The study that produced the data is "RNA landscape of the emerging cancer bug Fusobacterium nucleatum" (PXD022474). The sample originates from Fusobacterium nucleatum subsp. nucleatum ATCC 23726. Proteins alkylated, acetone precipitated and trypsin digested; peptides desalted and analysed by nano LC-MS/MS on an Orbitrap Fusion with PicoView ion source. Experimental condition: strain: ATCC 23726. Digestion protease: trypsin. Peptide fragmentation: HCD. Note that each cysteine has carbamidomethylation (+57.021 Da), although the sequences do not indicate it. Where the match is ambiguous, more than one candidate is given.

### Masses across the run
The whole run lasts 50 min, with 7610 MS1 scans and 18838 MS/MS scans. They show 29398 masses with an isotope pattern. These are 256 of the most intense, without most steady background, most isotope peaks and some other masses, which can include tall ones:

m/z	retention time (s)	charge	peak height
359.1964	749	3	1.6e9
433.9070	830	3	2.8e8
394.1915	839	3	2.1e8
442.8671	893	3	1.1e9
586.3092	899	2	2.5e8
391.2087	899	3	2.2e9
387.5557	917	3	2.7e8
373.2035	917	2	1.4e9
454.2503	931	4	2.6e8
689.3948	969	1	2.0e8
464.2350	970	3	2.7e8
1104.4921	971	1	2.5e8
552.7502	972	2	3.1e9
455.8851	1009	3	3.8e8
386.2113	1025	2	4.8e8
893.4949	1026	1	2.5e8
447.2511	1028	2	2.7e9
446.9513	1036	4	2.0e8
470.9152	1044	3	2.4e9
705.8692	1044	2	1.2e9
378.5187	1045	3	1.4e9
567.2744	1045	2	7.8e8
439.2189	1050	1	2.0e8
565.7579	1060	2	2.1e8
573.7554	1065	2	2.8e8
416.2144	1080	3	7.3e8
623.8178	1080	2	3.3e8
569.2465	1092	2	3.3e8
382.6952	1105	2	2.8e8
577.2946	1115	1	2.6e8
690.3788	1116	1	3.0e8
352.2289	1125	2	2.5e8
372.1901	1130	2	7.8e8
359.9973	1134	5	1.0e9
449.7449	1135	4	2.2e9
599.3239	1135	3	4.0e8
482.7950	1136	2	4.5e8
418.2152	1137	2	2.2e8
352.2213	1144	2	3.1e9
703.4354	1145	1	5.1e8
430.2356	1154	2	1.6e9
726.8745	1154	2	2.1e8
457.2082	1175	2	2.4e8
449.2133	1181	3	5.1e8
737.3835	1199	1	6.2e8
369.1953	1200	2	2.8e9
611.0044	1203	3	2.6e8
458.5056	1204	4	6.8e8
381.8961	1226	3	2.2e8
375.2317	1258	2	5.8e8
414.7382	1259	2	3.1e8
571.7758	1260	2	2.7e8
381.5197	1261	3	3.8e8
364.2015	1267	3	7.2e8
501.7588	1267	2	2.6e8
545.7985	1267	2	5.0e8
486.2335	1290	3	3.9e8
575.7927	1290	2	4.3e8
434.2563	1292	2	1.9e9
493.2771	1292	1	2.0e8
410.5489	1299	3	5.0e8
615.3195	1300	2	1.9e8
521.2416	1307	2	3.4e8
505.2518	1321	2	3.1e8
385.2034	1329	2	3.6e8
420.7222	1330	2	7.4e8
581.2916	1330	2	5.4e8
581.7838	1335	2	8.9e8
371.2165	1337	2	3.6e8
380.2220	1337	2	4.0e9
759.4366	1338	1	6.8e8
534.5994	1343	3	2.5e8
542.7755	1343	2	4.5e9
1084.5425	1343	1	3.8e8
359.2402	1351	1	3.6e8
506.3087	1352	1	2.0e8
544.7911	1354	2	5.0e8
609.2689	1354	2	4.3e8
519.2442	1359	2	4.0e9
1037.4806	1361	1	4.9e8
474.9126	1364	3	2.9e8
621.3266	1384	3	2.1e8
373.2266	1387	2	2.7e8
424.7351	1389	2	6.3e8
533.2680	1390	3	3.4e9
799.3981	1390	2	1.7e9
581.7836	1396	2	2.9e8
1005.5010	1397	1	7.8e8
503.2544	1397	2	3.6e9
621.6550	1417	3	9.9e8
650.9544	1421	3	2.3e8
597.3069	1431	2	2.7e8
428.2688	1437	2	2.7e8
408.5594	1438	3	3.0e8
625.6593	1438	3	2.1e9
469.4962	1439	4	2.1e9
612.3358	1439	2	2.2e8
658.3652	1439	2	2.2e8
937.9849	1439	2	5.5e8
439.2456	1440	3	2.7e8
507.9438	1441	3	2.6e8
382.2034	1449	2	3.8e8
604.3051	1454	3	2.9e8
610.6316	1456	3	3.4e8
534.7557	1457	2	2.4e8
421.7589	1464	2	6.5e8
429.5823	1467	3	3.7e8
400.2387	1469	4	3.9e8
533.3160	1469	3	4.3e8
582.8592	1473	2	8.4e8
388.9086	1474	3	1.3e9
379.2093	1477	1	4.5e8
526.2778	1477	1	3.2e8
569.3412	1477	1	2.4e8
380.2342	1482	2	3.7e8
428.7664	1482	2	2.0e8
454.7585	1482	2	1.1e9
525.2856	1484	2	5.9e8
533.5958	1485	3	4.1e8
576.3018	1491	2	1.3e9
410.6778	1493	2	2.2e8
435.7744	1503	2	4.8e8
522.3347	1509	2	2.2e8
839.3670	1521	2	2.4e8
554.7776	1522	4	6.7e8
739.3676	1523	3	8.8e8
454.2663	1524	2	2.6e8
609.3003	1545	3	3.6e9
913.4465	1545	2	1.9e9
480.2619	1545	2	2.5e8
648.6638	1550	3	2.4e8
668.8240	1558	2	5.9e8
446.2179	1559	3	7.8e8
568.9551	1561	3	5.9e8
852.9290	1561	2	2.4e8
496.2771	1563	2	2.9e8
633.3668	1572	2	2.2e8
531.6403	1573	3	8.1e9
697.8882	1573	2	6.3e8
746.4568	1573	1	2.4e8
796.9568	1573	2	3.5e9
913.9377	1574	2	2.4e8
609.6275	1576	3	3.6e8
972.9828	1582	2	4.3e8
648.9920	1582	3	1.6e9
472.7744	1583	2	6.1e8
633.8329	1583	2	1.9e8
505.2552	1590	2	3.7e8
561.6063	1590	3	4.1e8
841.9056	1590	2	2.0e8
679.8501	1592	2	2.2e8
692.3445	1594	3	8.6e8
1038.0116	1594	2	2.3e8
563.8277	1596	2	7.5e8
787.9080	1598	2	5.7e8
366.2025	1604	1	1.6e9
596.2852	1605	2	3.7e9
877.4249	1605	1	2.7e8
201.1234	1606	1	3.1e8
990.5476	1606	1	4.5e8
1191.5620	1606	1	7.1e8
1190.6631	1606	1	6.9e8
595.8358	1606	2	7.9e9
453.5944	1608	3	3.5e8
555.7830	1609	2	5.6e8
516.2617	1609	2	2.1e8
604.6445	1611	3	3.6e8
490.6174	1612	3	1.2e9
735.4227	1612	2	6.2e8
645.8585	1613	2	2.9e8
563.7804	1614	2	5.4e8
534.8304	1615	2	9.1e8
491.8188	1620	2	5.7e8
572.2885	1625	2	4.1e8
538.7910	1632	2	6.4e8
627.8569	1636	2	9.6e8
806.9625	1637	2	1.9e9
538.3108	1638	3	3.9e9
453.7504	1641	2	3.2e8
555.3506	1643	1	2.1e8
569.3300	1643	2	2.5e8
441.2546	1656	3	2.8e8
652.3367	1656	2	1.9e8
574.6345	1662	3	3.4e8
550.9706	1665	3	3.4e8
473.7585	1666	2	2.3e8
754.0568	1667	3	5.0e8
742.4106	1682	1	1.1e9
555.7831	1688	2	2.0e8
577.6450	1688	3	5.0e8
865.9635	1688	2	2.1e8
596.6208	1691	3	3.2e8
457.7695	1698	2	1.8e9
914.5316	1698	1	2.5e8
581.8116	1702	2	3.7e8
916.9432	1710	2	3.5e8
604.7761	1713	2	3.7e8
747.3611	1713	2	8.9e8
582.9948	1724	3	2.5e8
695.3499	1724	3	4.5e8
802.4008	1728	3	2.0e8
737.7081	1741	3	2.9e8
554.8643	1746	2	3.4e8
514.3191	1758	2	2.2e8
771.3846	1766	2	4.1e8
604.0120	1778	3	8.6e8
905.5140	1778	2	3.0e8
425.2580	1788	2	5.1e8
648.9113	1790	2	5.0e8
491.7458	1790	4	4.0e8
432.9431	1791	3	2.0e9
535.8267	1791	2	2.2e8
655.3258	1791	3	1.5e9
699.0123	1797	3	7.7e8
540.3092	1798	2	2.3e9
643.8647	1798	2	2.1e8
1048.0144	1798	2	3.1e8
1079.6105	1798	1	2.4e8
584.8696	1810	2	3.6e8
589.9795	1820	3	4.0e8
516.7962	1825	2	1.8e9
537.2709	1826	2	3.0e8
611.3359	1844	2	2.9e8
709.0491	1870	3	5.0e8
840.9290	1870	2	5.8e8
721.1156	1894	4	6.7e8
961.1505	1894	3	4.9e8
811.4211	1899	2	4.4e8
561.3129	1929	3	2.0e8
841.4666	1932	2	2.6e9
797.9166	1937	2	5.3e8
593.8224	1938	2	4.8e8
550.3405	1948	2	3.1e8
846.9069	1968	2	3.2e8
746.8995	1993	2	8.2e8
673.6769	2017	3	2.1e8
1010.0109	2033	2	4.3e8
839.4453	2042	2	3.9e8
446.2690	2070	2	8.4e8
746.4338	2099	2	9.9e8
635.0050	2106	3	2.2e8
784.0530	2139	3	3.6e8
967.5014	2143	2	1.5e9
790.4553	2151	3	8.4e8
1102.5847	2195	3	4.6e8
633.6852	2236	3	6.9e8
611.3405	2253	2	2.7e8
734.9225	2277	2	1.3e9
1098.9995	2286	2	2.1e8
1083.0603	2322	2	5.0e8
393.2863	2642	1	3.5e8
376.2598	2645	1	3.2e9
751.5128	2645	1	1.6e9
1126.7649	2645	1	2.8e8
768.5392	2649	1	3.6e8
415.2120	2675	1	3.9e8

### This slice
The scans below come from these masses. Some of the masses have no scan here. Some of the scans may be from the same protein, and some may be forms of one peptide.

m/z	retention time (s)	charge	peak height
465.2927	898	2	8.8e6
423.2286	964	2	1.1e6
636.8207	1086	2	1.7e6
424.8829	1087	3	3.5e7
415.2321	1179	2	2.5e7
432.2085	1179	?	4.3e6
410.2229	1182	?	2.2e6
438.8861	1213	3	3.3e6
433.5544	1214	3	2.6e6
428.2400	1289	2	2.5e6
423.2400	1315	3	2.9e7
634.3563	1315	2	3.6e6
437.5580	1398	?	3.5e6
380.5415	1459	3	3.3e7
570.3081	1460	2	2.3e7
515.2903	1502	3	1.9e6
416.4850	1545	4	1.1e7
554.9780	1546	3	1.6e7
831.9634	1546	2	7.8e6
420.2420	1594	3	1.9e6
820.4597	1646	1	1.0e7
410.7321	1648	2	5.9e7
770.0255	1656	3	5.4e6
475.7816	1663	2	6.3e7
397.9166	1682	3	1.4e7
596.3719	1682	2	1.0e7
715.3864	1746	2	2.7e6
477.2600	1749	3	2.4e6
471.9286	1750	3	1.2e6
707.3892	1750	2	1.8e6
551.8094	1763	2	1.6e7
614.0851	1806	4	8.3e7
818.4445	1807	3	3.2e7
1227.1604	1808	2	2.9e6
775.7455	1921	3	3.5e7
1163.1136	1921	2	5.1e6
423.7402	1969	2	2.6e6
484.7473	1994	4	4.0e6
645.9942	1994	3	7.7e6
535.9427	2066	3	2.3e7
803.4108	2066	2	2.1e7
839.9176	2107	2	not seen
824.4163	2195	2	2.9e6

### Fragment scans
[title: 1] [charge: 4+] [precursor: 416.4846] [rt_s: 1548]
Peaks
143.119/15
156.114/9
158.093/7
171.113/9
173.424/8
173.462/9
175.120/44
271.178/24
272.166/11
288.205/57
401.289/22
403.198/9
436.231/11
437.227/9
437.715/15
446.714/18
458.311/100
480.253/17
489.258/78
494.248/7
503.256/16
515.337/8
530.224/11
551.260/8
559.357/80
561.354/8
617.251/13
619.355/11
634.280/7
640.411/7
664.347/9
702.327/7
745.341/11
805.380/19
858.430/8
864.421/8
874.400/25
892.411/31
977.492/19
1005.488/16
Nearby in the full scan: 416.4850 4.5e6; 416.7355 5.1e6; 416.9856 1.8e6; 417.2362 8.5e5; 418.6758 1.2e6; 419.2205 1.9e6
Sequence: FKEREDSIVTGIIR
Estimated probability: 0.99
Explained peaks: y(1) 175.12, y(2) 288.21, y(3) 401.29, y(4) 458.31, y(5) 559.36, b(6) 805.38, b(6)(2+) 403.20, b(7) 892.41, b(7)(2+) 446.71, b(8)(2+) 503.26, y(1)-17 158.09, y(2)-17 271.18, y(6)-18 640.41, b(7)-18 874.40, b(8)-18(2+) 494.25, a(7) 864.42, int(GI-28) 143.12, int(GI) 171.11, int(ERED) 530.22

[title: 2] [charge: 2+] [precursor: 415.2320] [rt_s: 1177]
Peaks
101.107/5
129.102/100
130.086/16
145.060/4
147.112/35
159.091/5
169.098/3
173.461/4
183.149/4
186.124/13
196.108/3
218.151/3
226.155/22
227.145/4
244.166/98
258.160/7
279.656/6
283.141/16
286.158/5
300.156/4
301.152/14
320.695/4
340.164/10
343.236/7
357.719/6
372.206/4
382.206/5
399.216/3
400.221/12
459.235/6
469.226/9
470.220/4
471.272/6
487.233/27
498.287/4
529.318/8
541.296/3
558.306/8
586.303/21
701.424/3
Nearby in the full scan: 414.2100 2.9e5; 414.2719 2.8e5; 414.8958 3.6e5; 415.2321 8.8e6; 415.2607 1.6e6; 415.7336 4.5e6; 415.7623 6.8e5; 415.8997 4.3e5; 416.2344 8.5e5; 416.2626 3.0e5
Sequence: DGKWVPK
Estimated probability: 0.99
Explained peaks: y(1) 147.11, y(2) 244.17, y(3) 343.24, y(4) 529.32, y(6)(2+) 357.72, b(3) 301.15, b(4) 487.23, b(5) 586.30, y(1)-18 129.10, y(1)-17 130.09, y(2)-18 226.16, y(5)-17(2+) 320.70, b(3)-18 283.14, b(4)-18 469.23, a(2) 145.06, a(4) 459.24, a(5) 558.31, int(GK) 186.12, int(WV-28) 258.16, int(WV) 286.16, int(GKW) 372.21, int(GKWV) 471.27, imm. K 101.11, imm. W 159.09

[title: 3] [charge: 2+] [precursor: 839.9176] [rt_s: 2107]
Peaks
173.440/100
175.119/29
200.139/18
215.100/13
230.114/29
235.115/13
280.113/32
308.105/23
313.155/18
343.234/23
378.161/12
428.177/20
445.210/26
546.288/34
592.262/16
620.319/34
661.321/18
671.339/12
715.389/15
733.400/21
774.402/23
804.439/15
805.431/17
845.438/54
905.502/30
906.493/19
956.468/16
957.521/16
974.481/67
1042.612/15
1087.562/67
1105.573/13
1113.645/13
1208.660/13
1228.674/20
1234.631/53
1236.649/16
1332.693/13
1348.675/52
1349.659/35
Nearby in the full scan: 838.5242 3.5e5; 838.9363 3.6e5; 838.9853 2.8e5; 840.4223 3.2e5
Sequence: DSKNFLEALDELER
Estimated probability: 0.99
Explained peaks: y(1) 175.12, y(4) 546.29, y(5) 661.32, y(6) 774.40, y(7) 845.44, y(8) 974.48, y(9) 1087.56, y(10) 1234.63, y(11) 1348.68, b(4) 445.21, y(8)-18 956.47, b(3)-18 313.16, b(4)-17 428.18

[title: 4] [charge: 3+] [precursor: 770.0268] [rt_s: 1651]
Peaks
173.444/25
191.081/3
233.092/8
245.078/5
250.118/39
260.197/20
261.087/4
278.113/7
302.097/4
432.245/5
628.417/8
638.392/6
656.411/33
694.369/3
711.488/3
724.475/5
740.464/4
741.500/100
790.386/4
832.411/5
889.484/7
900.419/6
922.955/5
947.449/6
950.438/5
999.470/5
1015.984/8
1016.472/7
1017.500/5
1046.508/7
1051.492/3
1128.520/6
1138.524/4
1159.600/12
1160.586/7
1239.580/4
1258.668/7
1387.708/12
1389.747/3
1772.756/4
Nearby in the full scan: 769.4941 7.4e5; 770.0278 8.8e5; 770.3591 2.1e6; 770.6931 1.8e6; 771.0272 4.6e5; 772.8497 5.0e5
Sequence: NYGEDENVEVIVDREN(+0.98)GDIK
Estimated probability: 0.98
Explained peaks: y(2) 260.20, y(4) 432.25, y(7) 832.41, y(8) 947.45, y(9) 1046.51, y(10) 1159.60, y(11) 1258.67, y(12) 1387.71, y(12)(2+) 694.37, y(16)(2+) 922.96, y(18)(2+) 1015.98, b(2) 278.11, b(2)-17 261.09, a(2) 250.12, int(GED) 302.10

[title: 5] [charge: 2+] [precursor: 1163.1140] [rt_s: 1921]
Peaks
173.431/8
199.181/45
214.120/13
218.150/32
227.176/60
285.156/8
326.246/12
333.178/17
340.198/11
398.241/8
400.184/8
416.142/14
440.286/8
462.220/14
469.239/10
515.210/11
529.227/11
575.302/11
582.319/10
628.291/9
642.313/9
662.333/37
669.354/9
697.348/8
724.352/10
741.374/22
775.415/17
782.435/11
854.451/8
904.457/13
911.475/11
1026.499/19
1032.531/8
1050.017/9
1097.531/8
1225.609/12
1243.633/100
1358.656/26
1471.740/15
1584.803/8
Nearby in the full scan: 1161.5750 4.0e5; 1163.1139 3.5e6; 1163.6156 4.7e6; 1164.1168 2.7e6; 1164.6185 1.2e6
Sequence: IIVNADDLLDPNKEISLEDAK
Estimated probability: 0.99
Explained peaks: y(2) 218.15, y(3) 333.18, y(4) 462.22, y(5) 575.30, y(6) 662.33, y(7) 775.42, y(8) 904.46, y(11) 1243.63, y(12) 1358.66, y(13) 1471.74, y(19)(2+) 1050.02, b(2) 227.18, b(3) 326.25, b(4) 440.29, b(7) 741.37, b(8) 854.45, b(7)-17 724.35, a(2) 199.18, int(VN) 214.12, int(VNA) 285.16, int(PNK) 340.20, int(VNAD) 400.18, int(NADD) 416.14, int(PNKE) 469.24, int(PNKEI) 582.32, int(PNKEIS) 669.35

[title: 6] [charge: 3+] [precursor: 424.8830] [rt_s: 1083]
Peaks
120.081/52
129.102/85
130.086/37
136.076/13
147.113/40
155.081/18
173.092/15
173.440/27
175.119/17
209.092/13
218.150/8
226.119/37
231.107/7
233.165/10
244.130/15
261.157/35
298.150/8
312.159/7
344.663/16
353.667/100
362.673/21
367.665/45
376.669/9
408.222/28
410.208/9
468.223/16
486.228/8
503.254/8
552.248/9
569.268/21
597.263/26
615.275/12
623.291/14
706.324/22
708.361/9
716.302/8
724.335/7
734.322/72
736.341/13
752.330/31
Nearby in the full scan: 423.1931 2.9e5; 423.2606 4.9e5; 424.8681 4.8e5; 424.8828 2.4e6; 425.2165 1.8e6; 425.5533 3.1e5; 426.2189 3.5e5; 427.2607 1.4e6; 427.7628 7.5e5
Sequence: EAEREHIFNK
Estimated probability: 0.99
Explained peaks: y(1) 147.11, y(2) 261.16, y(3) 408.22, b(4) 486.23, b(5) 615.28, b(6) 752.33, b(6)(2+) 376.67, y(1)-18 129.10, y(1)-17 130.09, y(2)-17 244.13, b(4)-18 468.22, b(5)-18 597.26, b(6)-18 734.32, b(6)-18(2+) 367.67, a(2) 173.09, a(6) 724.34, int(EREH) 552.25, imm. F 120.08

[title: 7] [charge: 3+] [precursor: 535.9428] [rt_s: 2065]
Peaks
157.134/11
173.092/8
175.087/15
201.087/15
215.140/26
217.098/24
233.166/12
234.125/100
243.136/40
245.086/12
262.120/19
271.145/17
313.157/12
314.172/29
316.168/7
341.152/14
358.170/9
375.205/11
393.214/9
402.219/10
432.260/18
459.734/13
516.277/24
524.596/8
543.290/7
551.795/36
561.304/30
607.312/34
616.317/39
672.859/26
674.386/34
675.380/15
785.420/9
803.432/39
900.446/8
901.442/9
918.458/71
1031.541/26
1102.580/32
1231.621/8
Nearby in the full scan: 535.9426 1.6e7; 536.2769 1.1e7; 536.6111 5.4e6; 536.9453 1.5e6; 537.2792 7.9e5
Sequence: NFLEALDELEREK
Estimated probability: 0.99
Explained peaks: y(3) 432.26, y(4) 561.30, y(5) 674.39, y(6) 803.43, y(6)(2+) 402.22, y(7) 918.46, y(7)(2+) 459.73, y(8) 1031.54, y(8)(2+) 516.28, y(9) 1102.58, y(9)(2+) 551.80, y(10) 1231.62, y(10)(2+) 616.32, y(11)(2+) 672.86, b(2) 262.12, b(3) 375.21, y(4)-18 543.29, y(6)-18 785.42, y(6)-18(2+) 393.21, y(7)-18 900.45, y(10)-18(2+) 607.31, a(2) 234.13, int(EA-28) 173.09, int(EA) 201.09, int(LE-28) 215.14, int(LE) 243.14, int(LEA) 314.17, y(7)-18 isotope 901.44

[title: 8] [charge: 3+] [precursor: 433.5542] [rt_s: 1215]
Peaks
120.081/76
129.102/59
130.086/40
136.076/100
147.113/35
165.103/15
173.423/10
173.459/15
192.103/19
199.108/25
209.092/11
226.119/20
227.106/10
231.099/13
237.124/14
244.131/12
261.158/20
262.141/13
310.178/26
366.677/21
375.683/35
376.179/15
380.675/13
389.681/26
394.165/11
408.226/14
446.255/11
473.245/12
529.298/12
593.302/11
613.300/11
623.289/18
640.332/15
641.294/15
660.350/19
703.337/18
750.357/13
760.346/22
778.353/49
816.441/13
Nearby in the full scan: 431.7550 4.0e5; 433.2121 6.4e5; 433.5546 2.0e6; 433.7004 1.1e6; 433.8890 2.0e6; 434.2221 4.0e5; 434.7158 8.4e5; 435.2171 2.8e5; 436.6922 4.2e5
Against scan 6, the neutral mass is about 26.01 Da heavier. Shared peaks include that scan's y(1), y(2) and y(3). Moved by the same mass, divided by the ion's charge: that scan's b(5) to 641.29, b(6) to 778.35, b(6)(2+) to 389.68.
Sequence: (+26.02)-EAEREHIFNK
Estimated probability: 0.85
Explained peaks: y(1) 147.11, y(2) 261.16, y(3) 408.23, b(2) 227.11, b(5) 641.29, b(6) 778.35, b(6)(2+) 389.68, y(1)-18 129.10, y(1)-17 130.09, y(2)-17 244.13, b(2)-18 209.09, b(5)-18 623.29, b(6)-18 760.35, b(6)-18(2+) 380.68, a(2) 199.11, a(5) 613.30, a(6) 750.36, imm. F 120.08

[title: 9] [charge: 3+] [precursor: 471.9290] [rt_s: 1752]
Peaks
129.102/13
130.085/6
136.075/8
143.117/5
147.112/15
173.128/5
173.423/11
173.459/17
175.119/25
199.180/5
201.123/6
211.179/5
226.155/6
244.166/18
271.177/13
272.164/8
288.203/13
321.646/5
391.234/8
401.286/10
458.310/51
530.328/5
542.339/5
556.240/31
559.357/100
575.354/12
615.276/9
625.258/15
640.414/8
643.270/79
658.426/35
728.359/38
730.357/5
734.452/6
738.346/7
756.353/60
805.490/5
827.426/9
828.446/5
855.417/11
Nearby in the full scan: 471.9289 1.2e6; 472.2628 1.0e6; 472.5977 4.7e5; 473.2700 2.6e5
Compared with scan 1, this peptide measures about 249.14 Da lighter. The peaks in common include scan 1's y(1), y(2), y(3), y(4) and y(5). Moved by the same mass: scan 1's b(6) to 556.24 (b(4) here), b(7) to 643.27 (b(5) here).
Sequence: (+26.02)-EREDSIVTGIIR
Estimated probability: 0.80
Explained peaks: y(1) 175.12, y(2) 288.20, y(3) 401.29, y(4) 458.31, y(5) 559.36, y(6) 658.43, b(4) 556.24, b(5) 643.27, b(6) 756.35, b(7) 855.42, y(2)-17 271.18, y(6)-18 640.41, b(5)-18 625.26, b(6)-18 738.35, a(5) 615.28, a(6) 728.36, a(7) 827.43, int(SI-28) 173.13, int(SI) 201.12

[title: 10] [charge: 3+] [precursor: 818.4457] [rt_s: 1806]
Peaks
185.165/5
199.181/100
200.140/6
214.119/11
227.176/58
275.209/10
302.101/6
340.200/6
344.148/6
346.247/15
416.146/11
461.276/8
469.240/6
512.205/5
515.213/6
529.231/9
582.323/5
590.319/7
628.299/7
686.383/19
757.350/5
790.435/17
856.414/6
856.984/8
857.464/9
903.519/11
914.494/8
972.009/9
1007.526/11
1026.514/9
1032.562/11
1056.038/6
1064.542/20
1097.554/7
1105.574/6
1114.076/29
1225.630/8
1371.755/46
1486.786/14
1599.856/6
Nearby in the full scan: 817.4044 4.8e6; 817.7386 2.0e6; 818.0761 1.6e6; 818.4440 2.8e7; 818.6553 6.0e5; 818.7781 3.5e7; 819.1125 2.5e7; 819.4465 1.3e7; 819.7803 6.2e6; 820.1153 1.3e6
Relative to scan 5, this peptide measures about 128.10 Da heavier. The peaks in common include scan 5's b(2). Shifted by that mass: scan 5's y(2) to 346.25 (y(3) here), y(3) to 461.28 (y(4) here), y(4) to 590.32 (y(5) here), y(6) to 790.44 (y(7) here), y(7) to 903.52 (y(8) here).
Sequence: IIVNADDLLDPNKEISLEDAKK
Estimated probability: 0.99
Explained peaks: y(2) 275.21, y(3) 346.25, y(4) 461.28, y(5) 590.32, y(7) 790.44, y(8) 903.52, y(9) 1032.56, y(12) 1371.76, y(12)(2+) 686.38, y(13) 1486.79, y(14) 1599.86, y(15)(2+) 856.98, y(16)(2+) 914.49, y(17)(2+) 972.01, y(18)(2+) 1007.53, y(19)(2+) 1064.54, y(20)(2+) 1114.08, b(2) 227.18, y(19)-17(2+) 1056.04, y(20)-17(2+) 1105.57, a(2) 199.18, int(AK) 200.14, int(VN) 214.12, int(ADD) 302.10, int(PNK) 340.20, int(DDL) 344.15, int(NADD) 416.15, int(PNKE) 469.24

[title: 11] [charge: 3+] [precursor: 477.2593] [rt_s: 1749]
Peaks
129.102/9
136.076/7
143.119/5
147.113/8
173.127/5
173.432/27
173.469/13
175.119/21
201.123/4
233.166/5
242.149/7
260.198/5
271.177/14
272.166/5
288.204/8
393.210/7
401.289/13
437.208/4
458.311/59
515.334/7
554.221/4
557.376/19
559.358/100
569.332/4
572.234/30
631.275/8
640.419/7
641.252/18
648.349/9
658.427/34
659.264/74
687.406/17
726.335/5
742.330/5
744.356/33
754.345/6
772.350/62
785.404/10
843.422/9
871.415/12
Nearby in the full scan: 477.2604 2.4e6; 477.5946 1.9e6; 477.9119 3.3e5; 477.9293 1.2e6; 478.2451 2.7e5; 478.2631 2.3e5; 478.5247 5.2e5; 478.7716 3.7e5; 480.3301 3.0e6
Compared with scan 1, this peptide measures about 233.15 Da lighter. Shared peaks include scan 1's y(1), y(2), y(3), y(4) and y(5). Shifted by that mass: scan 1's b(6) to 572.23 (b(4) here), b(7) to 659.26 (b(5) here).
Sequence: (+42.01)-EREDSIVTGIIR
Estimated probability: 0.85
Explained peaks: y(1) 175.12, y(2) 288.20, y(3) 401.29, y(4) 458.31, y(5) 559.36, y(6) 658.43, b(4) 572.23, b(5) 659.26, b(6) 772.35, b(7) 871.42, y(2)-17 271.18, y(6)-18 640.42, b(4)-18 554.22, b(5)-18 641.25, b(6)-18 754.35, a(5) 631.28, a(6) 744.36, a(7) 843.42, int(SI) 201.12

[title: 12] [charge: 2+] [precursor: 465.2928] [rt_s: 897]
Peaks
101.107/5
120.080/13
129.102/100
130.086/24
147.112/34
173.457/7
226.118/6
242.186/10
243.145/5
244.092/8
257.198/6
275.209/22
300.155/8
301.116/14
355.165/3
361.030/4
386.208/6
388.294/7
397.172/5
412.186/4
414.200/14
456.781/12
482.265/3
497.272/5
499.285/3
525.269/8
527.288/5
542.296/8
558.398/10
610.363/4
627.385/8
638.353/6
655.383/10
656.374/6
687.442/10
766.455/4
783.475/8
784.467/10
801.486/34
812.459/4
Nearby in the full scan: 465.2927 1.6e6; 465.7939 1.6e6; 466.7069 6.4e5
Sequence: KNEGLLKK
Estimated probability: 0.99
Explained peaks: y(1) 147.11, y(2) 275.21, y(3) 388.29, y(5) 558.40, y(6) 687.44, y(7) 801.49, b(2) 243.15, b(5) 542.30, b(6) 655.38, b(7) 783.48, y(1)-18 129.10, y(1)-17 130.09, y(2)-18 257.20, y(7)-17 784.47, b(2)-17 226.12, b(3)-17 355.17, b(4)-17 412.19, b(5)-17 525.27, b(6)-17 638.35, b(7)-17 766.46, a(1) 101.11, a(6) 627.39, p-17(2+) 456.78, int(LK) 242.19, int(NE) 244.09, int(EGL) 300.16, int(NEG) 301.12, int(NEGL) 414.20

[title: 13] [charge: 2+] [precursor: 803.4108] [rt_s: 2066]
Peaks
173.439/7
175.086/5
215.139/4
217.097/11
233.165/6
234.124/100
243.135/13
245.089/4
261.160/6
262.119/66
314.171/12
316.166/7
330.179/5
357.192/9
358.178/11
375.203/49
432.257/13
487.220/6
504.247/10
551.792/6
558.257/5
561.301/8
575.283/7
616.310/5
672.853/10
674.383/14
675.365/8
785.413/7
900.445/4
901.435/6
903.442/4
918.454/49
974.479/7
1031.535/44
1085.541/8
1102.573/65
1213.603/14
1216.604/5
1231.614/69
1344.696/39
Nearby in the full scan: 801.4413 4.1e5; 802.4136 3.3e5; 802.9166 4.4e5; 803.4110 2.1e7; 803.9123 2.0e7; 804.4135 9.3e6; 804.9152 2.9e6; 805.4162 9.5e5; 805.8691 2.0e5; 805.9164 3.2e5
The same neutral mass as scan 7, at another charge and at about the same time. Recurring here: scan 7's y(5), y(7), y(8), y(9), y(9)(2+), y(10), y(10)(2+) and y(11)(2+).
Sequence: NFLEALDELEREK
Estimated probability: 0.99
Explained peaks: y(3) 432.26, y(4) 561.30, y(5) 674.38, y(7) 918.45, y(8) 1031.54, y(9) 1102.57, y(9)(2+) 551.79, y(10) 1231.61, y(10)(2+) 616.31, y(11) 1344.70, y(11)(2+) 672.85, b(2) 262.12, b(3) 375.20, b(4) 504.25, b(5) 575.28, y(6)-18 785.41, y(7)-18 900.45, y(7)-17 901.44, y(9)-17 1085.54, y(10)-18 1213.60, b(2)-17 245.09, b(3)-18 357.19, b(3)-17 358.18, b(4)-17 487.22, b(5)-17 558.26, a(2) 234.12, int(LE-28) 215.14, int(FL-28) 233.17, int(LE) 243.14, int(FL) 261.16, int(LEA) 314.17

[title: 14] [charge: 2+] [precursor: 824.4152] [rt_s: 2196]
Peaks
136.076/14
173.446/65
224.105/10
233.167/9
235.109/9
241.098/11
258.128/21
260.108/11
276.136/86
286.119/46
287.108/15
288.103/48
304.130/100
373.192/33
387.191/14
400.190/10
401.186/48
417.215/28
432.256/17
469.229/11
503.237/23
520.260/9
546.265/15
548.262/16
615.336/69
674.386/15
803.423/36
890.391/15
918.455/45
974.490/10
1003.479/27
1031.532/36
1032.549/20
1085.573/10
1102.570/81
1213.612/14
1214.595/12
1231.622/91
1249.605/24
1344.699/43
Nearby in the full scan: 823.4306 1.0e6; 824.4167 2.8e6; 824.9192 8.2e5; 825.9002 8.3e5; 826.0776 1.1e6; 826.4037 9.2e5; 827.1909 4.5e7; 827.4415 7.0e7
Sequence: (+42.01)-NFLEALDELEREK
Estimated probability: 0.45
Explained peaks: y(3) 432.26, y(5) 674.39, y(6) 803.42, y(7) 918.46, y(8) 1031.53, y(9) 1102.57, y(10) 1231.62, y(11) 1344.70, b(2) 304.13, b(3) 417.22, b(4) 546.27, y(10)-18 1213.61, y(10)-17 1214.60, b(2)-18 286.12, b(2)-17 287.11, b(3)-17 400.19, a(2) 276.14

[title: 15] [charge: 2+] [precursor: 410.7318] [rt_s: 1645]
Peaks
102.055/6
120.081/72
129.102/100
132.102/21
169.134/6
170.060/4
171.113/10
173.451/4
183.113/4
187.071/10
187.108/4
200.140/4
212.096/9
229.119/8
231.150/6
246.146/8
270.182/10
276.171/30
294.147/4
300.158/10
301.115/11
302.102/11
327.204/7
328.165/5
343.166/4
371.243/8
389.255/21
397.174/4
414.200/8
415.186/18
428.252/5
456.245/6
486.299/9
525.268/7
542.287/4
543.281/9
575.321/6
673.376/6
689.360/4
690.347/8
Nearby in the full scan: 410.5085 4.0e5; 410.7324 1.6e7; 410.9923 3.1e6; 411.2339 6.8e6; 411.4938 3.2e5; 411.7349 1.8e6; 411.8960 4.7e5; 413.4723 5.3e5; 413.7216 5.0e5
Sequence: FKIGENI
Estimated probability: 0.98
Explained peaks: y(1) 132.10, y(2) 246.15, b(2) 276.17, b(3) 389.26, b(5) 575.32, b(6) 689.36, y(2)-17 229.12, y(4)-18 414.20, y(4)-17 415.19, b(3)-18 371.24, int(IG) 171.11, int(GE) 187.07, int(IGE) 300.16, int(GEN) 301.12, int(KIGE) 428.25, imm. E 102.06, imm. F 120.08

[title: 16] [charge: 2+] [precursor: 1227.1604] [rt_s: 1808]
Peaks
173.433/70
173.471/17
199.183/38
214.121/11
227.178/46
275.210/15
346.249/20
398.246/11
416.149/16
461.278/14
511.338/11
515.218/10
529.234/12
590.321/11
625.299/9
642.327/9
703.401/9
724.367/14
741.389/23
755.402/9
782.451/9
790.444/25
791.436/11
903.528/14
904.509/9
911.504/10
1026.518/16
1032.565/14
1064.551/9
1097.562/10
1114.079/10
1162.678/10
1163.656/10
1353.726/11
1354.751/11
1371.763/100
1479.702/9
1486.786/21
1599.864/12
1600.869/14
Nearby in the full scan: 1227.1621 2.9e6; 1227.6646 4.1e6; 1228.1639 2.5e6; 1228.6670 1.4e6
Same neutral mass as scan 10, at another charge and at about the same time. The peaks in common include scan 10's y(7), y(8), y(9), y(12), y(13), y(14), y(19)(2+) and y(20)(2+).
Sequence: IIVNADDLLDPNKEISLEDAKK
Estimated probability: 0.99
Explained peaks: y(2) 275.21, y(3) 346.25, y(4) 461.28, y(5) 590.32, y(6) 703.40, y(7) 790.44, y(8) 903.53, y(9) 1032.57, y(12) 1371.76, y(13) 1486.79, y(14) 1599.86, y(19)(2+) 1064.55, y(20)(2+) 1114.08, b(2) 227.18, b(5) 511.34, b(7) 741.39, y(12)-18 1353.73, y(12)-17 1354.75, y(14)-18(2+) 791.44, b(7)-17 724.37, a(2) 199.18, int(VN) 214.12, int(IVNA) 398.25, int(NADD) 416.15, y(14) isotope 1600.87

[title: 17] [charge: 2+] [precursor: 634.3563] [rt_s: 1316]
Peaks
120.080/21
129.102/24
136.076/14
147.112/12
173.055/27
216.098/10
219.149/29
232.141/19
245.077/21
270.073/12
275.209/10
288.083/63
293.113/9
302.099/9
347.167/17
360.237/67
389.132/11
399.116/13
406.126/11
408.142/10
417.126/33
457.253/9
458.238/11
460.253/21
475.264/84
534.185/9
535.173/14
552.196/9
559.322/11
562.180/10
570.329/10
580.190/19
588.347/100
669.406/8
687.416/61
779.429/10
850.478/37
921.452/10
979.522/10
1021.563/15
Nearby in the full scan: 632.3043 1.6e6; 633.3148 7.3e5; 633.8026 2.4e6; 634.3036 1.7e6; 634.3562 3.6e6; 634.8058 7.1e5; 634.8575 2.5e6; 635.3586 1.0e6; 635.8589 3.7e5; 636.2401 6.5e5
Sequence: FVNKDLFEKK
Estimated probability: 0.90
Explained peaks: y(1) 147.11, y(2) 275.21, y(6) 779.43, y(8) 1021.56, y(1)-18 129.10, a(2) 219.15, imm. F 120.08

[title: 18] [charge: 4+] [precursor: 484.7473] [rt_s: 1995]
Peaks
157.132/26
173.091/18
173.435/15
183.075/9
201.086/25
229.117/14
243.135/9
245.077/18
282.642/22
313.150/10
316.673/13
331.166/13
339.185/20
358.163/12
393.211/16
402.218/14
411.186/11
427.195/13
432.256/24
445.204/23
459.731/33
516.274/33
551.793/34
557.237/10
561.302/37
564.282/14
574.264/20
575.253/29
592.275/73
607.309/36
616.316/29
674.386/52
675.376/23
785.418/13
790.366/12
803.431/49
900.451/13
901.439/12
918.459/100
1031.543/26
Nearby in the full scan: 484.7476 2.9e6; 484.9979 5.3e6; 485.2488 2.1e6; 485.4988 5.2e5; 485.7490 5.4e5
Relative to scan 3, this peptide measures about 257.14 Da heavier. The peaks in common include that scan's b(4). Shifted by that mass: scan 3's y(1) to 432.26 (y(3) here), y(4) to 803.43 (y(6) here), y(5) to 918.46 (y(7) here), y(6) to 1031.54 (y(8) here).
Sequence: DSKNFLEALDELEREK
Estimated probability: 0.99
Explained peaks: y(3) 432.26, y(4) 561.30, y(5) 674.39, y(6) 803.43, y(6)(2+) 402.22, y(7) 918.46, y(7)(2+) 459.73, y(8) 1031.54, y(8)(2+) 516.27, y(9)(2+) 551.79, y(10)(2+) 616.32, b(3) 331.17, b(4) 445.20, b(5) 592.28, y(6)-18 785.42, y(6)-18(2+) 393.21, y(7)-18 900.45, y(7)-17 901.44, y(10)-18(2+) 607.31, b(3)-18 313.15, b(4)-18 427.20, b(5)-18 574.26, b(5)-17 575.25, a(5) 564.28, int(LD) 229.12, int(LE) 243.14, int(DE) 245.08, int(LDE) 358.16

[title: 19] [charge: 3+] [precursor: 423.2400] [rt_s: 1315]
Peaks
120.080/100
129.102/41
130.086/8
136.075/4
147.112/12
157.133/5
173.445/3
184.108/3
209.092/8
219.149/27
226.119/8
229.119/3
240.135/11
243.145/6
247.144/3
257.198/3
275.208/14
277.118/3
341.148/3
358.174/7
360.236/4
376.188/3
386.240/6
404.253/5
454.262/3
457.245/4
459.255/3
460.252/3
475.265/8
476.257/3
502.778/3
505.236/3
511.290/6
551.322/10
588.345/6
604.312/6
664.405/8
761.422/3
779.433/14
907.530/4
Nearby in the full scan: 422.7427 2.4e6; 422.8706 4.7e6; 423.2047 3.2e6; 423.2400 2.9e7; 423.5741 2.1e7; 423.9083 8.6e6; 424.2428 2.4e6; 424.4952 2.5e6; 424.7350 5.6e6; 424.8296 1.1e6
Same neutral mass as scan 17, in a different charge state and at about the same time. Shared peaks include that scan's y(1), y(2) and y(6).
Sequence: FVNKDLFEKK
Estimated probability: 0.99
Explained peaks: y(1) 147.11, y(2) 275.21, y(3) 404.25, y(4) 551.32, y(5) 664.41, y(6) 779.43, y(7) 907.53, y(7)(2+) 454.26, y(8)(2+) 511.29, b(2) 247.14, b(5) 604.31, y(1)-18 129.10, y(1)-17 130.09, y(2)-18 257.20, y(3)-18 386.24, y(6)-18 761.42, y(8)-17(2+) 502.78, a(2) 219.15, int(DL) 229.12, int(NK) 243.15, int(FE) 277.12, int(NKD) 358.17, int(DLF) 376.19, int(VNKD) 457.25, imm. F 120.08

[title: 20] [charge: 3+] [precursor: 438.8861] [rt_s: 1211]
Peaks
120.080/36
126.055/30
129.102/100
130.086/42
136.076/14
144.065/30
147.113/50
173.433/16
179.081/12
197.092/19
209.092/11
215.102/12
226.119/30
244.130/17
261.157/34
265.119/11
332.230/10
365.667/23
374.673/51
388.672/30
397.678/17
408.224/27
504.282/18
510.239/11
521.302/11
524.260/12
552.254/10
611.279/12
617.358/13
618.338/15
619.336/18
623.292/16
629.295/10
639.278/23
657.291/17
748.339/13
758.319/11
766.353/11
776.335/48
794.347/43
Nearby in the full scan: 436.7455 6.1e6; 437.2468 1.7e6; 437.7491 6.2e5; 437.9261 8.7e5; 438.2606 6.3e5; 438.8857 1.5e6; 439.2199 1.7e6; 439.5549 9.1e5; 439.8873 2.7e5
Relative to scan 6, this peptide measures about 42.01 Da heavier. Shared peaks include scan 6's y(1), y(2) and y(3). Moved by the same mass, divided by the ion's charge: scan 6's b(5) to 657.29, b(6) to 794.35, b(6)(2+) to 397.68.
Sequence: (+42.01)-EAEREHIFNK
Estimated probability: 0.85
Explained peaks: y(1) 147.11, y(2) 261.16, y(3) 408.22, y(4) 521.30, b(5) 657.29, b(6) 794.35, b(6)(2+) 397.68, y(1)-18 129.10, y(1)-17 130.09, y(2)-17 244.13, y(4)-17 504.28, b(4)-18 510.24, b(5)-18 639.28, b(6)-18 776.34, b(6)-18(2+) 388.67, a(1) 144.07, a(2) 215.10, a(5) 629.30, a(6) 766.35, int(EREH) 552.25, imm. F 120.08

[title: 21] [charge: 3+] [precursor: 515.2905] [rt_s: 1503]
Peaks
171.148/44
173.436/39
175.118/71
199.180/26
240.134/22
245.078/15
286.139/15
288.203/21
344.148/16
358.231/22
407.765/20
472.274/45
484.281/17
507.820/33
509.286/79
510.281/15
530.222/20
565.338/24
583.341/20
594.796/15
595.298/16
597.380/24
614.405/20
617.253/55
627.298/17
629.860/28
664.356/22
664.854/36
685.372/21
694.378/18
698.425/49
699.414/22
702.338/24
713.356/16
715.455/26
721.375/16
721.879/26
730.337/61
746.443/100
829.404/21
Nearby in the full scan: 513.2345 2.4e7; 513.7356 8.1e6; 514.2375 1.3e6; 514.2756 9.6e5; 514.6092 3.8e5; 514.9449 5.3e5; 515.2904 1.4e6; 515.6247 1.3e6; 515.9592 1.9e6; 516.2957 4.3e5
Sequence: EREDSIVTGIIRR
Estimated probability: 0.98
Explained peaks: y(1) 175.12, y(5) 614.41, y(6) 715.46, y(6)(2+) 358.23, y(7)(2+) 407.77, y(9)(2+) 507.82, y(10)(2+) 565.34, y(11)(2+) 629.86, y(12)(3+) 472.27, b(4) 530.22, b(5) 617.25, b(6) 730.34, b(7) 829.40, b(12)(2+) 685.37, y(5)-17 597.38, y(6)-17 698.43, a(6) 702.34, p-18(3+) 509.29, int(ED) 245.08

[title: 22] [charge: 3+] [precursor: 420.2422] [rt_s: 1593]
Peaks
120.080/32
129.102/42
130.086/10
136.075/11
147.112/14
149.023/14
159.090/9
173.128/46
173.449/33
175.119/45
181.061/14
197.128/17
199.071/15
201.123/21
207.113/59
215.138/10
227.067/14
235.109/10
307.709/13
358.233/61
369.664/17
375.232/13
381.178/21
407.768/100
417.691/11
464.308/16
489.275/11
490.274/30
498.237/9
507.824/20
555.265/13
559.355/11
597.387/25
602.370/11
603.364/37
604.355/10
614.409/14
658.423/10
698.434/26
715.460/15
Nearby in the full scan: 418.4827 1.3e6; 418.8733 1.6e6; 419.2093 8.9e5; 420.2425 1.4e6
Against scan 21, this peptide measures about 285.14 Da lighter. Recurring here: scan 21's y(1), y(5), y(6), y(6)(2+), y(7)(2+) and y(9)(2+).
Sequence: EDSIVTGIIRR
Estimated probability: 0.99
Explained peaks: y(1) 175.12, y(5) 614.41, y(5)(2+) 307.71, y(6) 715.46, y(6)(2+) 358.23, y(7)(2+) 407.77, y(8)(2+) 464.31, y(9)(2+) 507.82, y(5)-17 597.39, y(6)-17 698.43, b(2)-18 227.07

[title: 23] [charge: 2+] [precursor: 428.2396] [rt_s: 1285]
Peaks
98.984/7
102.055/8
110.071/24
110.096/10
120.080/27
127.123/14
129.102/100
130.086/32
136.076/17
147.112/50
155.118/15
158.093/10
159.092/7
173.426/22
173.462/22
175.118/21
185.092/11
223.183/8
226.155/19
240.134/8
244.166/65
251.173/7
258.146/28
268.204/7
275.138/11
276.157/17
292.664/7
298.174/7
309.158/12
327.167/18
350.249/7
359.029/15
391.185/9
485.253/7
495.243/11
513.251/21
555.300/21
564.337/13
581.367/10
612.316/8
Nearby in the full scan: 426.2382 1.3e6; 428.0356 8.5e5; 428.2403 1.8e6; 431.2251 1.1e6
Against scan 2, the neutral mass is about 26.02 Da heavier. Recurring here: scan 2's y(1) and y(2). Shifted by that mass: that scan's b(3) to 327.17, b(4) to 513.25, b(5) to 612.32.
Sequence: (+26.02)-DGKWVPK
Estimated probability: 0.80
Explained peaks: y(1) 147.11, y(2) 244.17, b(3) 327.17, b(4) 513.25, b(5) 612.32, y(1)-18 129.10, y(1)-17 130.09, y(2)-18 226.16, b(3)-18 309.16, b(4)-18 495.24, a(4) 485.25, imm. W 159.09

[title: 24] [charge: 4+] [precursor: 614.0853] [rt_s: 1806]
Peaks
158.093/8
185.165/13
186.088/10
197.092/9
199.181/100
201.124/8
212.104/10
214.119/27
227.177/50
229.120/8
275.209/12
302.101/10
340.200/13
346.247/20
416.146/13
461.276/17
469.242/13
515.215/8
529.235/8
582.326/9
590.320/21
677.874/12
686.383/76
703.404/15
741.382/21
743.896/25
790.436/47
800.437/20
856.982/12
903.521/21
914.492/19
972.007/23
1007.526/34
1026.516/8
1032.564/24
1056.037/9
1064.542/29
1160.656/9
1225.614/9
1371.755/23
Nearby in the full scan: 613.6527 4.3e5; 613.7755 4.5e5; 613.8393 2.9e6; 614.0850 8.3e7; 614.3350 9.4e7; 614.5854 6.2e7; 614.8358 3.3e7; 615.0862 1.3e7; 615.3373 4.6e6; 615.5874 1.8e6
The same neutral mass as scan 10, in a different charge state and at about the same time. The peaks in common include scan 10's y(9), y(12), y(12)(2+), y(15)(2+), y(16)(2+), y(17)(2+), y(18)(2+) and y(19)(2+).
Sequence: IIVNADDLLDPNKEISLEDAKK
Estimated probability: 0.99
Explained peaks: y(2) 275.21, y(3) 346.25, y(4) 461.28, y(5) 590.32, y(6) 703.40, y(7) 790.44, y(8) 903.52, y(9) 1032.56, y(10) 1160.66, y(12) 1371.76, y(12)(2+) 686.38, y(13)(2+) 743.90, y(14)(2+) 800.44, y(15)(2+) 856.98, y(16)(2+) 914.49, y(17)(2+) 972.01, y(18)(2+) 1007.53, y(19)(2+) 1064.54, b(2) 227.18, b(7) 741.38, y(12)-17(2+) 677.87, y(19)-17(2+) 1056.04, a(2) 199.18, int(NA-28) 158.09, int(NA) 186.09, int(IS) 201.12, int(PN) 212.10, int(VN) 214.12, int(DL) 229.12, int(ADD) 302.10, int(PNK) 340.20, int(NADD) 416.15, int(PNKE) 469.24, int(PNKEI) 582.33

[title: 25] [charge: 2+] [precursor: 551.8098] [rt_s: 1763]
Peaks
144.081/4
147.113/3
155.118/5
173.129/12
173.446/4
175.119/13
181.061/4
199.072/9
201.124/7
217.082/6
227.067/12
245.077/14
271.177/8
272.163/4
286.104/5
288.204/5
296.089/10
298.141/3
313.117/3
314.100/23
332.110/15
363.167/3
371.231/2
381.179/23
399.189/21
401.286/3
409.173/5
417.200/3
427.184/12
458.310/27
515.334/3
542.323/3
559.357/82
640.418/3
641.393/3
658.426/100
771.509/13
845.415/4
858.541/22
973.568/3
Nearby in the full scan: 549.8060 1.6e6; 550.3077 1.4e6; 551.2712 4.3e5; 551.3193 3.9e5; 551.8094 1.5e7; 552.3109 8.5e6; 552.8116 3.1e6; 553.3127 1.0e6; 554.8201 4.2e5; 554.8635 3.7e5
Relative to scan 22, this peptide measures about 156.10 Da lighter. The peaks in common include that scan's y(1). Moved by the same mass: scan 22's y(5) to 458.31 (y(4) here), y(6) to 559.36 (y(5) here).
Sequence: EDSIVTGIIR
Estimated probability: 0.99
Explained peaks: y(1) 175.12, y(2) 288.20, y(3) 401.29, y(4) 458.31, y(5) 559.36, y(6) 658.43, y(7) 771.51, y(8) 858.54, y(9) 973.57, b(2) 245.08, b(3) 332.11, y(2)-17 271.18, y(6)-18 640.42, y(6)-17 641.39, b(2)-18 227.07, b(3)-18 314.10, b(4)-18 427.18, a(2) 217.08, int(SI-28) 173.13, int(SI) 201.12, int(TGI) 272.16, int(IVTG) 371.23

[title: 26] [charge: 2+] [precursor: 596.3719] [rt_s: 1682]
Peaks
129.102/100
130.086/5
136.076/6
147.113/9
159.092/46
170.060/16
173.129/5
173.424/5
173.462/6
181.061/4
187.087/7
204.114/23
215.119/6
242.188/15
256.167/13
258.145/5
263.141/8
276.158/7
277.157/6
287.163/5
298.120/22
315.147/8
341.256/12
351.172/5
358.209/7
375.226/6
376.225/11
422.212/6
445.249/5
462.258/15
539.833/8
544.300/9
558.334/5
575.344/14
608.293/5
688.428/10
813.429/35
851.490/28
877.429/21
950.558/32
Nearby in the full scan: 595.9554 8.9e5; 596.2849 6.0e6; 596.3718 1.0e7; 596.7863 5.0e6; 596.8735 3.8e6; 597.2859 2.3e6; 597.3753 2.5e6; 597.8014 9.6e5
Sequence: IKVYILSVEK
Estimated probability: 0.99
Explained peaks: y(1) 147.11, y(2) 276.16, y(3) 375.23, y(4) 462.26, y(5) 575.34, y(6) 688.43, y(7) 851.49, y(8) 950.56, y(9)(2+) 539.83, b(2) 242.19, b(3) 341.26, y(1)-18 129.10, y(1)-17 130.09, y(2)-18 258.15, int(VYI) 376.23, imm. Y 136.08
Likely also present: WQPTAWAGM(+15.99)K (2+, m/z 596.28): b(2) 315.15, y(3) 351.17, y(4) 422.21, y(5) 608.29, y(8) 877.43

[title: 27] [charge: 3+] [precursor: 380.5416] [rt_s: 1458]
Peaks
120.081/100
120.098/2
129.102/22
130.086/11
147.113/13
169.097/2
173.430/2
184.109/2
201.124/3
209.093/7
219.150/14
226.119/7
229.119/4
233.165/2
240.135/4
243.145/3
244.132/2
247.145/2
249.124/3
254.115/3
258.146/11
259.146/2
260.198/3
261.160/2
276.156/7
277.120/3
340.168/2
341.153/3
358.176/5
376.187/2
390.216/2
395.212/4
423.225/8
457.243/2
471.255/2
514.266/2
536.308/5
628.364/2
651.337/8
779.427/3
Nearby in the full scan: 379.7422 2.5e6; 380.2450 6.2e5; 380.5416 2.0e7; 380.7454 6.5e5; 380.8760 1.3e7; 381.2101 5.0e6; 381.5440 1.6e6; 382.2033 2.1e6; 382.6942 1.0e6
Compared with scan 19, the neutral mass is about 128.10 Da lighter. Recurring here: that scan's b(2) and y(1). Shifted by that mass: that scan's y(3) to 276.16 (y(2) here), y(4) to 423.23 (y(3) here), y(5) to 536.31 (y(4) here), y(6) to 651.34 (y(5) here), y(7) to 779.43 (y(6) here).
Sequence: FVNKDLFEK
Estimated probability: 0.99
Explained peaks: y(1) 147.11, y(2) 276.16, y(3) 423.23, y(4) 536.31, y(5) 651.34, y(6) 779.43, y(6)(2+) 390.22, b(2) 247.15, y(1)-18 129.10, y(1)-17 130.09, y(2)-18 258.15, a(2) 219.15, int(DL-28) 201.12, int(DL) 229.12, int(LF-28) 233.17, int(NK) 243.15, int(KD) 244.13, int(FE-28) 249.12, int(LF) 261.16, int(FE) 277.12, int(NKD) 358.18, int(DLF) 376.19, int(VNKD) 457.24, int(NKDL) 471.26, imm. F 120.08

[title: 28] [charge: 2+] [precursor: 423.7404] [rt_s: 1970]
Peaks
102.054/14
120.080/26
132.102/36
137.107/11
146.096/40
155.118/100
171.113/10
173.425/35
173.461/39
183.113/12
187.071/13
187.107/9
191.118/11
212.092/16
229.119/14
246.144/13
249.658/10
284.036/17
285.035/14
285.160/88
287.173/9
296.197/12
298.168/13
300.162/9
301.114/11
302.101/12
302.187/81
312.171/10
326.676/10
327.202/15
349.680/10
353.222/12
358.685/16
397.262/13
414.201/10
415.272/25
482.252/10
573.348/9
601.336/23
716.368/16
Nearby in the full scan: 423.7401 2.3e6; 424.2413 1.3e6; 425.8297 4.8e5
Relative to scan 15, the neutral mass is about 26.02 Da heavier. Shared peaks include scan 15's y(1) and y(2). Moved by the same mass: scan 15's b(2) to 302.19, b(3) to 415.27, b(5) to 601.34.
Sequence: (+26.02)-FKIGENI
Estimated probability: 0.90
Explained peaks: y(1) 132.10, y(2) 246.14, b(2) 302.19, b(3) 415.27, b(5) 601.34, y(2)-17 229.12, y(4)-18 414.20, b(2)-17 285.16, b(3)-18 397.26, b(6)-17(2+) 349.68, a(1) 146.10, int(IG) 171.11, int(GE) 187.07, int(GEN) 301.11, imm. E 102.05, imm. F 120.08

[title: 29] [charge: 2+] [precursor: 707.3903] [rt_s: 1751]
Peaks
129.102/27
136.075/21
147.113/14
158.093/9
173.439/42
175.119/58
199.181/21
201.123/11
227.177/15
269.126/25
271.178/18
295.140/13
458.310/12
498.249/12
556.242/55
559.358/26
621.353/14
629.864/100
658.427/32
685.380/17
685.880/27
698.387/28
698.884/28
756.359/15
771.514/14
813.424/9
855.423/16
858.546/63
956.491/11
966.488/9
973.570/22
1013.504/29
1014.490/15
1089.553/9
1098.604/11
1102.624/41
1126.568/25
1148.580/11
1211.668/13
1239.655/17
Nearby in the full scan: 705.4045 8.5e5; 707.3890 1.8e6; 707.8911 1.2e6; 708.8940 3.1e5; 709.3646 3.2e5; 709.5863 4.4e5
Compared with scan 11, this peptide measures about 15.99 Da lighter. Shared peaks include scan 11's y(1), y(4), y(5) and y(6). Moved by the same mass: that scan's b(4) to 556.24, b(6) to 756.36, b(7) to 855.42.
Sequence: (+26.02)-EREDSIVTGIIR
Estimated probability: 0.80
Explained peaks: y(1) 175.12, y(4) 458.31, y(5) 559.36, y(6) 658.43, y(7) 771.51, y(8) 858.55, y(9) 973.57, y(10) 1102.62, y(11)(2+) 629.86, b(4) 556.24, b(6) 756.36, b(7) 855.42, b(9) 1013.50, b(10) 1126.57, b(11) 1239.66, y(1)-17 158.09, y(2)-17 271.18, y(11)-17(2+) 621.35, b(2)-17 295.14, b(9)-18(2+) 498.25, a(11) 1211.67, p-18(2+) 698.39, p-17(2+) 698.88, int(II-28) 199.18, int(SI) 201.12, int(II) 227.18

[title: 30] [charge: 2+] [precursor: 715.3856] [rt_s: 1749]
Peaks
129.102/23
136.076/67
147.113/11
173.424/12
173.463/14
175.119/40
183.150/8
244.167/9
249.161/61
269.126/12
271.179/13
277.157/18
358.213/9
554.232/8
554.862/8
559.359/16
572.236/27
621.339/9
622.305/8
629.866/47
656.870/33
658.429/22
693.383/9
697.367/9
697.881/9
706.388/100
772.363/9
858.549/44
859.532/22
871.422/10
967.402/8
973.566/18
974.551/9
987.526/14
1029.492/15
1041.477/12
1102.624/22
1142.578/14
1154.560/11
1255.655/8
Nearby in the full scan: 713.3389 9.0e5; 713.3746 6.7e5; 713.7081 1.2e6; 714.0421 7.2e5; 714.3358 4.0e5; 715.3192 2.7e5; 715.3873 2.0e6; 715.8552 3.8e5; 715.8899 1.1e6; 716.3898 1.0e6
Same neutral mass as scan 11, at another charge and at about the same time. Shared peaks include scan 11's b(4), b(6), b(7), y(1), y(5) and y(6).
Sequence: (+42.01)-EREDSIVTGIIR
Estimated probability: 0.55
Explained peaks: y(1) 175.12, y(5) 559.36, y(6) 658.43, y(8) 858.55, y(9) 973.57, y(10) 1102.62, y(11)(2+) 629.87, b(4) 572.24, b(6) 772.36, b(7) 871.42, b(9) 1029.49, b(10) 1142.58, b(11) 1255.66, y(2)-17 271.18, b(4)-18 554.23, p-18(2+) 706.39

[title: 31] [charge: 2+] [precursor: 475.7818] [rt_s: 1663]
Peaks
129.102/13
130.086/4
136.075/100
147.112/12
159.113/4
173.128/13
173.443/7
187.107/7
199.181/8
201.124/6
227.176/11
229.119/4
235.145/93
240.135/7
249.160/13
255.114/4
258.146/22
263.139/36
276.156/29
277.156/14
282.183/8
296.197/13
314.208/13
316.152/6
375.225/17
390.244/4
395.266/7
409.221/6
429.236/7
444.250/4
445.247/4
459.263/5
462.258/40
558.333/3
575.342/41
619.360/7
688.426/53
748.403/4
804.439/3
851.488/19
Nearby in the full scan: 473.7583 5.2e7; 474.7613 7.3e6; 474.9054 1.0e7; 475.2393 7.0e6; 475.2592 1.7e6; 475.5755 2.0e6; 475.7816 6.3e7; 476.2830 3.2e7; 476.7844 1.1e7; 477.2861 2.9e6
Relative to scan 26, the neutral mass is about 241.18 Da lighter. Shared peaks include scan 26's y(1), y(2), y(3), y(4), y(5), y(6) and y(7).
Sequence: VYILSVEK
Estimated probability: 0.99
Explained peaks: y(1) 147.11, y(2) 276.16, y(3) 375.23, y(4) 462.26, y(5) 575.34, y(6) 688.43, y(7) 851.49, b(2) 263.14, y(1)-18 129.10, y(1)-17 130.09, y(2)-18 258.15, y(4)-18 444.25, b(5)-18 558.33, a(2) 235.15, int(SV-28) 159.11, int(LS-28) 173.13, int(SV) 187.11, int(IL-28) 199.18, int(LS) 201.12, int(IL) 227.18, int(VE) 229.12, int(YI-28) 249.16, int(YI) 277.16, int(ILS-18) 296.20, int(ILS) 314.21, int(SVE) 316.15, int(LSVE) 429.24, imm. Y 136.08

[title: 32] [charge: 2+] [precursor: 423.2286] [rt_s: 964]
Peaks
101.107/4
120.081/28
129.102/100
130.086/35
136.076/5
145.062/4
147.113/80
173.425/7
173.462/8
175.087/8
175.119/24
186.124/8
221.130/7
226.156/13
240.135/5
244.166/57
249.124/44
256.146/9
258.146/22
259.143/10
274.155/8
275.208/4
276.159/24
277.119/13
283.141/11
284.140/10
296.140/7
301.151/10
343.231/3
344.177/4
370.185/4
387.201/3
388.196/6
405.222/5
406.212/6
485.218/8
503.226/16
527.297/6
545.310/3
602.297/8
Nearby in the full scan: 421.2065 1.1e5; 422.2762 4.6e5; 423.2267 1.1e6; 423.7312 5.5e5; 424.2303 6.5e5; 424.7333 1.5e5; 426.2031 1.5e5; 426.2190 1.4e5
Relative to scan 2, this peptide measures about 15.99 Da heavier. The peaks in common include that scan's b(3), y(1), y(2) and y(3). Shifted by that mass: that scan's b(4) to 503.23, b(5) to 602.30, y(4) to 545.31.
Sequence: DGKW(+15.99)VPK
Estimated probability: 0.90
Explained peaks: y(1) 147.11, y(2) 244.17, y(3) 343.23, y(4) 545.31, b(3) 301.15, b(4) 503.23, b(5) 602.30, y(1)-18 129.10, y(1)-17 130.09, y(2)-18 226.16, y(4)-18 527.30, b(3)-18 283.14, b(4)-18 485.22, a(2) 145.06, int(GKW(+15.99)) 388.20, imm. K 101.11

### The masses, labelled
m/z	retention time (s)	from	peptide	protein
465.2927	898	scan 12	KNEGLLKK	nusA
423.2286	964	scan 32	DGKW(+15.99)VPK	N-acetyl sugar amidotransferase (D5RFF6)
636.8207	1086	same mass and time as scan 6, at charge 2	EAEREHIFNK	nusA
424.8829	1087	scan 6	EAEREHIFNK	nusA
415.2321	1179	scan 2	DGKWVPK	N-acetyl sugar amidotransferase (D5RFF6)
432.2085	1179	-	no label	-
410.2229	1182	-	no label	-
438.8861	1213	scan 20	(+42.01)-EAEREHIFNK	nusA
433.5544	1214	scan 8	(+26.02)-EAEREHIFNK	nusA
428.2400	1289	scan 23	(+26.02)-DGKWVPK (uncertain)	N-acetyl sugar amidotransferase (D5RFF6), if the peptide is right
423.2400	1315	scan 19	FVNKDLFEKK	N-acetyl sugar amidotransferase (D5RFF6)
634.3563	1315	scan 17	FVNKDLFEKK	N-acetyl sugar amidotransferase (D5RFF6)
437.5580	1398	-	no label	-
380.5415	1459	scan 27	FVNKDLFEK	N-acetyl sugar amidotransferase (D5RFF6)
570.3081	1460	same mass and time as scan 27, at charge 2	FVNKDLFEK	N-acetyl sugar amidotransferase (D5RFF6)
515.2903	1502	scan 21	EREDSIVTGIIRR	nusA
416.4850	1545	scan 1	FKEREDSIVTGIIR	nusA
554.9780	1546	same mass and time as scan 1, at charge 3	FKEREDSIVTGIIR	nusA
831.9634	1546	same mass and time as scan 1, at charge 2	FKEREDSIVTGIIR	nusA
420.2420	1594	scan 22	EDSIVTGIIRR	nusA
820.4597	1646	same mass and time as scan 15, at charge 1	FKIGENI	N-acetyl sugar amidotransferase (D5RFF6)
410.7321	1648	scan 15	FKIGENI	N-acetyl sugar amidotransferase (D5RFF6)
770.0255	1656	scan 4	NYGEDENVEVIVDREN(+0.98)GDIK	nusA
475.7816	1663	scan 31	VYILSVEK	nusA
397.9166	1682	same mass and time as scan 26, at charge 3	IKVYILSVEK	nusA
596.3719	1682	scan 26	IKVYILSVEK	nusA
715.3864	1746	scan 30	(+42.01)-EREDSIVTGIIR (uncertain)	nusA, if the peptide is right
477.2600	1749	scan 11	(+42.01)-EREDSIVTGIIR	nusA
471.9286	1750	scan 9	(+26.02)-EREDSIVTGIIR (uncertain)	nusA, if the peptide is right
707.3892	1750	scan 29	(+26.02)-EREDSIVTGIIR (uncertain)	nusA, if the peptide is right
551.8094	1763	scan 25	EDSIVTGIIR	nusA
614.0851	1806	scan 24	IIVNADDLLDPNKEISLEDAKK	nusA
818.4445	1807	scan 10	IIVNADDLLDPNKEISLEDAKK	nusA
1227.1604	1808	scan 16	IIVNADDLLDPNKEISLEDAKK	nusA
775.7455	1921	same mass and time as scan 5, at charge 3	IIVNADDLLDPNKEISLEDAK	nusA
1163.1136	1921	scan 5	IIVNADDLLDPNKEISLEDAK	nusA
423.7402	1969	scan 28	(+26.02)-FKIGENI	N-acetyl sugar amidotransferase (D5RFF6)
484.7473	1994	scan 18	DSKNFLEALDELEREK	nusA
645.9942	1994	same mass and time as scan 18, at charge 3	DSKNFLEALDELEREK	nusA
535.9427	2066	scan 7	NFLEALDELEREK	nusA
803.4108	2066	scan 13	NFLEALDELEREK	nusA
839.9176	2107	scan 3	DSKNFLEALDELER	nusA
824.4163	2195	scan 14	(+42.01)-NFLEALDELEREK (only a guess)	nusA, if the peptide is right

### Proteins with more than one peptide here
- Scans 1, 3, 4, 5, 6, 7, 8, 10, 11, 12, 13, 16, 18, 20, 21, 22, 24, 25, 26 and 31: 15 peptides of Transcription termination/antitermination protein NusA (nusA, D5RDJ3). These scans cover residues 5-20, 42-61, 67-88, 126-150, 185-194 and 206-213 of its 357 residues. Scans 9, 14, 29 and 30 may belong here too.
- Scans 2, 15, 17, 19, 27, 28 and 32: 4 peptides of N-acetyl sugar amidotransferase (HMPREF0397_1941, D5RFF6). These scans cover residues 351-374 of its 374 residues. Scan 23 may belong here too.